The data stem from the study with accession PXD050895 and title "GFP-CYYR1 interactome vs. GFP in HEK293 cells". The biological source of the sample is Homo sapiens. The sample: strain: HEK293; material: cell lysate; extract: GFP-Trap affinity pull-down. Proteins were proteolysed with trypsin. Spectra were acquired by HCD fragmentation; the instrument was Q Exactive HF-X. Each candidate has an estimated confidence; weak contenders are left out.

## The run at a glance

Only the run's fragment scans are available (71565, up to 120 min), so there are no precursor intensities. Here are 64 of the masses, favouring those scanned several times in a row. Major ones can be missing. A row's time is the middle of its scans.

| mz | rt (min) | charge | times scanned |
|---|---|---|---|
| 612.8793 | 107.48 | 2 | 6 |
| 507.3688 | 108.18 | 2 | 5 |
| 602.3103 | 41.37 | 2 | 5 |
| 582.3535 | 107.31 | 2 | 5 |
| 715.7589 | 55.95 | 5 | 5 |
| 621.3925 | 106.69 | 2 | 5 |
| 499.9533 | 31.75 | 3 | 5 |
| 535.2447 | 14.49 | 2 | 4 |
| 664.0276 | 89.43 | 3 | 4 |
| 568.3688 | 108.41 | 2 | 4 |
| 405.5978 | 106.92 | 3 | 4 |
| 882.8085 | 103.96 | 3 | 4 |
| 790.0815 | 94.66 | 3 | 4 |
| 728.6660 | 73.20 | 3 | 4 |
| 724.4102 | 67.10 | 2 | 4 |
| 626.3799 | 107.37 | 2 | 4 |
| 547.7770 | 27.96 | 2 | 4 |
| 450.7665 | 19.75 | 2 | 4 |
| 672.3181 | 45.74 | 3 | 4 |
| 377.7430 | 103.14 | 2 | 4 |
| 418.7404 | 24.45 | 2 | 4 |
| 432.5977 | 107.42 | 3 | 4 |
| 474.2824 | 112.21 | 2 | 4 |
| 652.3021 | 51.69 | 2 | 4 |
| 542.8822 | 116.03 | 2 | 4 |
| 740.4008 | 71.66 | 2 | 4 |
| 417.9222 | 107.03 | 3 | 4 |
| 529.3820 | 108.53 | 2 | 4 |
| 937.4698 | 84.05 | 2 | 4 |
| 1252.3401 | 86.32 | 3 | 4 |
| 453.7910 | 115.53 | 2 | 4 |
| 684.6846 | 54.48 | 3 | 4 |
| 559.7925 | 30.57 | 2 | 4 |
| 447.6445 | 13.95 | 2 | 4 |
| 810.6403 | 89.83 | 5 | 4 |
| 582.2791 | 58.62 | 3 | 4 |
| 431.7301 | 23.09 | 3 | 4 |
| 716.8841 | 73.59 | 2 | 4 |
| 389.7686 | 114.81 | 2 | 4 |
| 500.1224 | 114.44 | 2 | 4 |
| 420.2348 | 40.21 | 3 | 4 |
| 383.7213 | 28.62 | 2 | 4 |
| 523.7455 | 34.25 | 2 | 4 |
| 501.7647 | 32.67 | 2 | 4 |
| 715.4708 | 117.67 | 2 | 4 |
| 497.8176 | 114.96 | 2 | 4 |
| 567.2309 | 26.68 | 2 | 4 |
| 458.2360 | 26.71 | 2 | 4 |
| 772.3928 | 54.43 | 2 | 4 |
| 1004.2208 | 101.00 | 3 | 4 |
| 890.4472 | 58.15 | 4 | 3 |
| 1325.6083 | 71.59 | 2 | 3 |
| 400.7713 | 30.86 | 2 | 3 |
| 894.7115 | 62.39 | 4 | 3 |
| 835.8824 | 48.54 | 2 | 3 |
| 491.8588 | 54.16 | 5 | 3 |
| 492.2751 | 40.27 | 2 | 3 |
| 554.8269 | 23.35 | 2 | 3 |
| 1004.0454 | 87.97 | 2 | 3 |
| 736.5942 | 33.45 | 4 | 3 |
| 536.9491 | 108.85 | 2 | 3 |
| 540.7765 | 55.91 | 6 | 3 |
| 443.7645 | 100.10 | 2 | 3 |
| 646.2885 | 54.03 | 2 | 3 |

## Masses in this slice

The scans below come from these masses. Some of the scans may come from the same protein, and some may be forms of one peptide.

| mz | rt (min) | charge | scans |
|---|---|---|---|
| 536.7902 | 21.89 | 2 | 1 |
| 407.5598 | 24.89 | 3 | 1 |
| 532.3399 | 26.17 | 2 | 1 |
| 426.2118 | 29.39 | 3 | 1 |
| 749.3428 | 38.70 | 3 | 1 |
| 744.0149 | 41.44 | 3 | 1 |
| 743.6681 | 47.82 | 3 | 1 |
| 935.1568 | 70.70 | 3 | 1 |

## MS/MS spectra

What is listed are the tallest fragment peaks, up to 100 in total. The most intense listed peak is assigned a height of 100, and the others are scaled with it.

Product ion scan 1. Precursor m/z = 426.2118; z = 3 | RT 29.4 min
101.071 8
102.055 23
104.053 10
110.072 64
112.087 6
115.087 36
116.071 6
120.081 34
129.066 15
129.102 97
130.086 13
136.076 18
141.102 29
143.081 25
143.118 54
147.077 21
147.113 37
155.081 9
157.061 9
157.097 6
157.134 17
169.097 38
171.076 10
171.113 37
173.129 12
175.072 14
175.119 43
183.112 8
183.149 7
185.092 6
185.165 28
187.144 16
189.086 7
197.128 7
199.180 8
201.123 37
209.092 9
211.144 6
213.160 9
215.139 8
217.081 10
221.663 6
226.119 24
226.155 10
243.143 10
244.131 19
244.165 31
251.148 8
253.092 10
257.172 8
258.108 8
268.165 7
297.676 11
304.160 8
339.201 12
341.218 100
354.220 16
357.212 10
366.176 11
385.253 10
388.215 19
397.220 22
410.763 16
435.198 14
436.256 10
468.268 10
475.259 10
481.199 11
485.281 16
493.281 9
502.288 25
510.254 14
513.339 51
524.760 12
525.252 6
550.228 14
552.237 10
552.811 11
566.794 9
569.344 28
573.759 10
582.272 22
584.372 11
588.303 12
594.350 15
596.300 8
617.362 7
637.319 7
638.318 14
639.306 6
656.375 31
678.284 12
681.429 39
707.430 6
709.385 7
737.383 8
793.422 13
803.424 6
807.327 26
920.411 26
Peak identities: 101.071 (Imm-Q); 102.055 (Imm-E); 104.053 (Imm-M); 112.087 (Imm-R-NH3); 175.119 (y1+); 201.123 (a2+); 304.160 (y2+); 339.201 (b3-H2O+); 357.212 (b3+); 435.198 (y3+); 524.760 (y8++); 550.228 (y4+); 573.759 (y9-NH3++); 582.272 (y9++); 678.284 (y5+); 709.385 (b6-H2O+); 807.327 (y6+); 920.411 (y7+)
Proposed peptide: IDKLEQDMER
ID confidence: 0.90
Source protein: Zinc finger CCCH domain-containing protein 15 (ZC3H15, Q8WU90)
Another precursor seems to contribute: VAPAPAVVK [z=2] - 147.113 (y1+); 171.113 (b2+); 268.165 (b3+); 436.256 (b5+); 513.339 (y5+); 584.372 (y6+); 681.429 (y7+)

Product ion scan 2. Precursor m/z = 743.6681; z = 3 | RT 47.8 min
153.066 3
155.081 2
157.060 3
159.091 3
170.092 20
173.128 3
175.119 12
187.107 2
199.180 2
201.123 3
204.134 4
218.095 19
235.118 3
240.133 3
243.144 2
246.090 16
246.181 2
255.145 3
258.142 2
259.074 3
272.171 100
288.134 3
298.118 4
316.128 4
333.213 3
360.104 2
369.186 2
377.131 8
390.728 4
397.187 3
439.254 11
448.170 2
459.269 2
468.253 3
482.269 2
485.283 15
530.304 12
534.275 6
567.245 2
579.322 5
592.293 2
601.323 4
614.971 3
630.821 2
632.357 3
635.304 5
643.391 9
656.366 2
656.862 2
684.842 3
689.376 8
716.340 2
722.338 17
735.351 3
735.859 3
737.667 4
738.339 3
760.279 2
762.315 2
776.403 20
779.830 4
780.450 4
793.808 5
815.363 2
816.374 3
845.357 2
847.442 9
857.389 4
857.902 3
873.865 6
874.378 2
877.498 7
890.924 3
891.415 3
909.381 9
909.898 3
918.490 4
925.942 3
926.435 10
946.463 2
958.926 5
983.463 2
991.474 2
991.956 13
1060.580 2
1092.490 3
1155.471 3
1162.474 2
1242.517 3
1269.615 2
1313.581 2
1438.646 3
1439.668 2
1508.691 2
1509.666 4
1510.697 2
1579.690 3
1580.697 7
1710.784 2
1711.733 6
Peak identities: 175.119 (y1+); 259.074 (b2+); 316.128 (b5++); 390.728 (y7++); 439.254 (y8++); 459.269 (y4+); 530.304 (y5+); 534.275 (y10++); 567.245 (b5-CH4SO+); 635.304 (y12++); 643.391 (y6+); 684.842 (y13++); 722.338 (precursor-CH4SO+++); 735.351 (y14++); 735.859 (y14++ iso1); 737.667 (precursor-H2O+++); 760.279 (b6+); 780.450 (y7+); 793.808 (b14++); 857.389 (y16++); 877.498 (y8+); 1162.474 (b10+); 1269.615 (y12+)
Proposed peptide: [Gln->pyro-Glu]-QM[Oxidation]EKDETVSDCSPHIANIGR
ID confidence: 0.99
Source protein: F-actin-capping protein subunit beta (CAPZB, P47756)

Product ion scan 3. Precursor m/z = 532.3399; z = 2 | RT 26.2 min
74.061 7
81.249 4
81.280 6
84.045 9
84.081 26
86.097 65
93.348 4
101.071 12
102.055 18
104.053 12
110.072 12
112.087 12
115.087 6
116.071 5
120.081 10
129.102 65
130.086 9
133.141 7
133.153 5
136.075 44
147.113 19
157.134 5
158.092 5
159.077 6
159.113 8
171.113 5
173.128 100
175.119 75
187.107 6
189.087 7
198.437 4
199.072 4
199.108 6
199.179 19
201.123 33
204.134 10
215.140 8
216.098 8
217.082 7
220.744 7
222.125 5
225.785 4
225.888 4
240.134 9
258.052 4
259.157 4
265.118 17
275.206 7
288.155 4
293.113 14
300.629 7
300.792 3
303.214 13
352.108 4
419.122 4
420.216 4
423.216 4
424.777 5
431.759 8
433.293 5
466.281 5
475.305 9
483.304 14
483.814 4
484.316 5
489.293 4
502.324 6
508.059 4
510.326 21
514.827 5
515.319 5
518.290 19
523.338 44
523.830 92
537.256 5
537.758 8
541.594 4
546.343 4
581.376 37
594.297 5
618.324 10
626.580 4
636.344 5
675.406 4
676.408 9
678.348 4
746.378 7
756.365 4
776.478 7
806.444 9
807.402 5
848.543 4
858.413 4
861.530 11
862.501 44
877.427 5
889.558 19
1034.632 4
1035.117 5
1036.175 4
Peak identities: 74.061 (Imm-T); 84.081 (Imm-K-NH3); 86.097 (Imm-L/I); 112.087 (Imm-R-NH3); 158.092 (y1-NH3+); 171.113 (a2+); 175.119 (y1+); 199.108 (b2+); 424.777 (y7-NH3++); 433.293 (y7++); 466.281 (b4-NH3+); 475.305 (y8-NH3++); 483.304 (b4+); 483.814 (y8++); 484.316 (y8++ iso1); 523.338 (precursor-H2O++); 523.830 (precursor-NH3++); 581.376 (y5+); 776.478 (b7+); 848.543 (y7-NH3+); 889.558 (b8+)
Proposed peptide: PTKRPPVLR
ID confidence: 0.99
Source protein: Large ribosomal subunit protein eL8 (RPL7A, P62424)

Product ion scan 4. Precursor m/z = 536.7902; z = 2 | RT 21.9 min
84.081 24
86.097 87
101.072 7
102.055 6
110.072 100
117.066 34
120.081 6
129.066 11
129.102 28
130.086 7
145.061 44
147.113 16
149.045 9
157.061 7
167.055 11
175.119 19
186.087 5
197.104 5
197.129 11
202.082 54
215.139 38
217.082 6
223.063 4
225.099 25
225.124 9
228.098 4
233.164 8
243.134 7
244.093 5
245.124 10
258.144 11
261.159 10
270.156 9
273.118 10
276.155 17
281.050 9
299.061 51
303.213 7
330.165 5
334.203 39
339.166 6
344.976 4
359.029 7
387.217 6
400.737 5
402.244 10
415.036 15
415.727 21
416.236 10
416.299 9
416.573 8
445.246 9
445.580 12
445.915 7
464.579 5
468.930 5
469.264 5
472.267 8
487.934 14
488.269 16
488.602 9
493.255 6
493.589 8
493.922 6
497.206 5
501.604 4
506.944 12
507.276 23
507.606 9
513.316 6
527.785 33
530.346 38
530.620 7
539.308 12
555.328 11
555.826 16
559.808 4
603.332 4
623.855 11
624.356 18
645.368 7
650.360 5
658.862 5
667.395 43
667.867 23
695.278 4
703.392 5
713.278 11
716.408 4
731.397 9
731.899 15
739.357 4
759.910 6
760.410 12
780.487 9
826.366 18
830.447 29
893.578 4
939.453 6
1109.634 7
Peak identities: 84.081 (Imm-K-NH3); 86.097 (Imm-L/I); 102.055 (a1+); 129.102 (y1-H2O+); 130.086 (y1-NH3+); 147.113 (y1+); 186.087 (int(GGA)); 215.139 (a2+); 225.124 (b2-H2O+); 243.134 (b2+); 244.093 (int(GAD)); 303.213 (y2+); 339.166 (b4-H2O+); 387.217 (y7++); 415.727 (y8++); 416.299 (y3+); 472.267 (y9++); 513.316 (y4-NH3+); 527.785 (precursor-H2O++); 530.346 (y4+); 645.368 (y5+); 716.408 (y6+); 830.447 (y8+)
Proposed peptide: ELGGADNIRK
ID confidence: 0.99
Source protein: ADP-ribosylation factor-like protein 15 (ARL15, Q9NXU5)

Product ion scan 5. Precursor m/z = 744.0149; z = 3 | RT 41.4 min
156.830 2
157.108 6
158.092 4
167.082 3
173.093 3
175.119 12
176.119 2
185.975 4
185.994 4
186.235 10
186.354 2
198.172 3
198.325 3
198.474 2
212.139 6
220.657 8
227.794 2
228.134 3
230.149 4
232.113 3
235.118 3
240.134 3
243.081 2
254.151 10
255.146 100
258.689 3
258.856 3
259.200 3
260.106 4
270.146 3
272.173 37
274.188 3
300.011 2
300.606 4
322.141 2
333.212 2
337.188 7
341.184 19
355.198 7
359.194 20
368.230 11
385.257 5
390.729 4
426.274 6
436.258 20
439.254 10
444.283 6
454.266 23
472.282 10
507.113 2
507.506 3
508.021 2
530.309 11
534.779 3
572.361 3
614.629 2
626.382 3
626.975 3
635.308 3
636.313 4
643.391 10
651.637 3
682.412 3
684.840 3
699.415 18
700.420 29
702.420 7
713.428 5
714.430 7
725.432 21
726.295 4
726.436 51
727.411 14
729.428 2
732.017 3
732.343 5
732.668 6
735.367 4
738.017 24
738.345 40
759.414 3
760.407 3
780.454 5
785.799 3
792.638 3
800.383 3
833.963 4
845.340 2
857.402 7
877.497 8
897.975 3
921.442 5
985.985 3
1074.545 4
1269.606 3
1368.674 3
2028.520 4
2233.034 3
Against scan 2, the neutral mass is about 1.04 Da heavier. Shared peaks include scan 2's y7++, y8+, y8++, y12+, y12++, y13++, y14++ and y16++.
Peak identities: 157.108 (y1-H2O+); 158.092 (y1-NH3+); 175.119 (y1+); 232.113 (a2+); 243.081 (b2-NH3+); 260.106 (b2+); 390.729 (y7++); 439.254 (y8++); 530.309 (y5+); 635.308 (y12++); 643.391 (y6+); 684.840 (y13++); 735.367 (y14++); 738.017 (precursor-H2O+++); 738.345 (precursor-NH3+++); 780.454 (y7+); 785.799 (b14-NH3++); 845.340 (b7-NH3+); 857.402 (y16++); 877.497 (y8+); 921.442 (y17++); 985.985 (y18++); 1269.606 (y12+); 1368.674 (y13+)
Proposed peptide: QMEKDETVSDCSPHIANIGR
ID confidence: 0.99
Source protein: F-actin-capping protein subunit beta (CAPZB, P47756)

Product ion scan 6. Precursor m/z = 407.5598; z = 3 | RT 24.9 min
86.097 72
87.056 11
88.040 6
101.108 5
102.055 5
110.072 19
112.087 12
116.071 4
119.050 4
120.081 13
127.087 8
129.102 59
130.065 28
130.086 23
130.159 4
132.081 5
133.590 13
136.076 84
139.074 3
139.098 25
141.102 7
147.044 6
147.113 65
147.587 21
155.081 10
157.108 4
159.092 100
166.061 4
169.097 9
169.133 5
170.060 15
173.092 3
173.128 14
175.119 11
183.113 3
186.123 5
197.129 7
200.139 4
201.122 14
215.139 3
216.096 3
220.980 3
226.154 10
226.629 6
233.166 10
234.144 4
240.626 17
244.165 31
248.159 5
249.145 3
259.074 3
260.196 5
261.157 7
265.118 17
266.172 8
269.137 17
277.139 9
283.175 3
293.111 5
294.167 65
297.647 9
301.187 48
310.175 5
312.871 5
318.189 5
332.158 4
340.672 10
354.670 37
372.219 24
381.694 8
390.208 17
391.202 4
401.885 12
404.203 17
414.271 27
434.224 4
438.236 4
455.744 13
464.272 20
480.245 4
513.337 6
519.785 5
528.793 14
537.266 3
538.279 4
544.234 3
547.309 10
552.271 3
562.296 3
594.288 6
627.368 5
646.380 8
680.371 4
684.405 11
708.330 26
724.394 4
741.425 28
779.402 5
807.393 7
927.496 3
Peak identities: 86.097 (Imm-L/I); 87.056 (Imm-N); 101.108 (Imm-K); 110.072 (Imm-H); 112.087 (Imm-R-NH3); 127.087 (int(GP-CO)); 129.102 (y1-H2O+); 130.086 (y1-NH3+); 139.074 (b2-NH3++); 147.113 (y1+); 147.587 (b2++); 155.081 (int(GP)); 159.092 (Imm-W); 226.154 (y2-H2O+); 240.626 (b3++); 244.165 (y2+); 266.172 (a2+); 269.137 (b4++); 277.139 (b2-NH3+); 283.175 (y3-H2O+); 294.167 (b2+); 297.647 (b5++); 301.187 (y3+); 354.670 (b6++); 401.885 (precursor-NH3+++); 404.203 (b7++); 414.271 (y4+); 455.744 (y9-NH3++); 480.245 (b3+); 513.337 (y5+); 537.266 (b4+); 594.288 (b5+); 684.405 (y7+); 708.330 (b6+); 724.394 (y8-NH3+); 741.425 (y8+); 779.402 (a7+); 807.393 (b7+); 927.496 (y9+)
Proposed peptide: RHWGGNVLGPK
ID confidence: 0.99
Source protein: Large ribosomal subunit protein eL8 (RPL7A, P62424)

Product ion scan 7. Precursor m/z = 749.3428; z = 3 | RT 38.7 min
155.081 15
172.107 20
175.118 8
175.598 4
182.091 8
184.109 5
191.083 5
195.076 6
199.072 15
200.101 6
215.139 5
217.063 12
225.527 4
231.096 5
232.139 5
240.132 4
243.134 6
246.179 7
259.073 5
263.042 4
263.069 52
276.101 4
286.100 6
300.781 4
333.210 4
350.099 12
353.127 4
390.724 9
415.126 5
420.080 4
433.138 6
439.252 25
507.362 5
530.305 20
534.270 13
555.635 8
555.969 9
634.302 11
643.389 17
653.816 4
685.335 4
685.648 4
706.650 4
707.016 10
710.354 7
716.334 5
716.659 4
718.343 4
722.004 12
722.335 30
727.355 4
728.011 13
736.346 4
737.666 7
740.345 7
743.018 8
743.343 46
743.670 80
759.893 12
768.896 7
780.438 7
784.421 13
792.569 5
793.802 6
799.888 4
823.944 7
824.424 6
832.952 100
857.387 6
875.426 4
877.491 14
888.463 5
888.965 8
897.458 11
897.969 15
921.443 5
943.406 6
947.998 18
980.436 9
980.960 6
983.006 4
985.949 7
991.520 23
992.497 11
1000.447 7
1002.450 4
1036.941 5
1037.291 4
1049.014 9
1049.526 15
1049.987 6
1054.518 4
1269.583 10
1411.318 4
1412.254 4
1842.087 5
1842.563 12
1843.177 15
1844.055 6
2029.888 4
Against scan 5, this peptide measures about 15.98 Da heavier. Shared peaks include that scan's y6+, y7+, y7++, y8+, y8++, y12+, y16++ and y17++.
Peak identities: 175.118 (y1+); 232.139 (y2+); 259.073 (b2-NH3+); 276.101 (b2+); 390.724 (y7++); 439.252 (y8++); 530.305 (y5+); 534.270 (y10++); 643.389 (y6+); 706.650 (y19+++); 728.011 (precursor-CH4SO+++); 743.343 (precursor-H2O+++); 743.670 (precursor-NH3+++); 780.438 (y7+); 793.802 (b14-NH3++); 799.888 (y15++); 857.387 (y16++); 877.491 (y8+); 921.443 (y17++); 985.949 (y18++); 1000.447 (b9-CH4SO+); 1049.526 (y10-H2O+); 1269.583 (y12+)
Proposed peptide: QM[Oxidation]EKDETVSDCSPHIANIGR
ID confidence: 0.99
Source protein: F-actin-capping protein subunit beta (CAPZB, P47756)

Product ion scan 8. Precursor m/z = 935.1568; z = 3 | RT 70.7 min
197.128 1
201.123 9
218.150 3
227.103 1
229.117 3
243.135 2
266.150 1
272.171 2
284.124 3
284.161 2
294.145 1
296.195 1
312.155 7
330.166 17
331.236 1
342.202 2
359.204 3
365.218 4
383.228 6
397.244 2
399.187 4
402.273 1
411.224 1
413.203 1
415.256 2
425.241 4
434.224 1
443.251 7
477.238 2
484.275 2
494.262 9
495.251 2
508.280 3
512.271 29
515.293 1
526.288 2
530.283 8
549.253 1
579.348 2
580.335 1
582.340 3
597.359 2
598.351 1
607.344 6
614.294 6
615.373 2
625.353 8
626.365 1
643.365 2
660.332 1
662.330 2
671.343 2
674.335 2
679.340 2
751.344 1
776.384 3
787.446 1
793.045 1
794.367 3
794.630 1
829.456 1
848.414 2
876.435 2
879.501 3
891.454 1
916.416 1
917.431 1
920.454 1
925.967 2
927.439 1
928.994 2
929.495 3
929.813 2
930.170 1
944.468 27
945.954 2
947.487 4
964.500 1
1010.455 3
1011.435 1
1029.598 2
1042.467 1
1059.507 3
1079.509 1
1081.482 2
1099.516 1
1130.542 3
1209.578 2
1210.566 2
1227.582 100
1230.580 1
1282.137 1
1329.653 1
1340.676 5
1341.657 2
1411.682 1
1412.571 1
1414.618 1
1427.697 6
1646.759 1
Peak identities: 201.123 (y2-NH3+); 218.150 (y2+); 331.236 (y3+); 402.273 (y4+); 515.293 (y10++); 579.348 (y11++); 787.446 (y15++); 876.435 (b8+); 928.994 (y18++); 929.495 (precursor-NH3+++); 947.487 (b9+); 1029.598 (y10+); 1230.580 (b12+); 1329.653 (b13+); 1646.759 (b16+)
Proposed peptide: KLGNNCVFAPADVTSEKDVQTALALAK
ID confidence: 0.90
Source protein: 3-hydroxyacyl-CoA dehydrogenase type-2 (HSD17B10, Q99714)
Another precursor seems to contribute: TVELSIPADPANLDSEAK [z=2] - 330.166 (b3+); 434.224 (y4+); 443.251 (b4+); 530.283 (b5+); 549.253 (y5+); 643.365 (b6+); 944.468 (y9+); 1227.582 (y12+); 1340.676 (y13+); 1427.697 (y14+)

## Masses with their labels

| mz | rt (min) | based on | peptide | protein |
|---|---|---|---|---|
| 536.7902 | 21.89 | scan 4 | ELGGADNIRK | ARL15 |
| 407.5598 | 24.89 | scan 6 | RHWGGNVLGPK | RPL7A |
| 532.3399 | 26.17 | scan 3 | PTKRPPVLR | RPL7A |
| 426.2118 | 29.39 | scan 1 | IDKLEQDMER | ZC3H15 |
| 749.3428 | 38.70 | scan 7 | QM[Oxidation]EKDETVSDCSPHIANIGR | CAPZB |
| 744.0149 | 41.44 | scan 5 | QMEKDETVSDCSPHIANIGR | CAPZB |
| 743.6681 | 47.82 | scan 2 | [Gln->pyro-Glu]-QM[Oxidation]EKDETVSDCSPHIANIGR | CAPZB |
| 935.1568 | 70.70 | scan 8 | KLGNNCVFAPADVTSEKDVQTALALAK | HSD17B10 |

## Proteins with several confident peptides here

- Scans 3 and 6: 2 peptides of Large ribosomal subunit protein eL8 (RPL7A, P62424). These scans cover residues 129-137 and 235-245 of its 266 residues.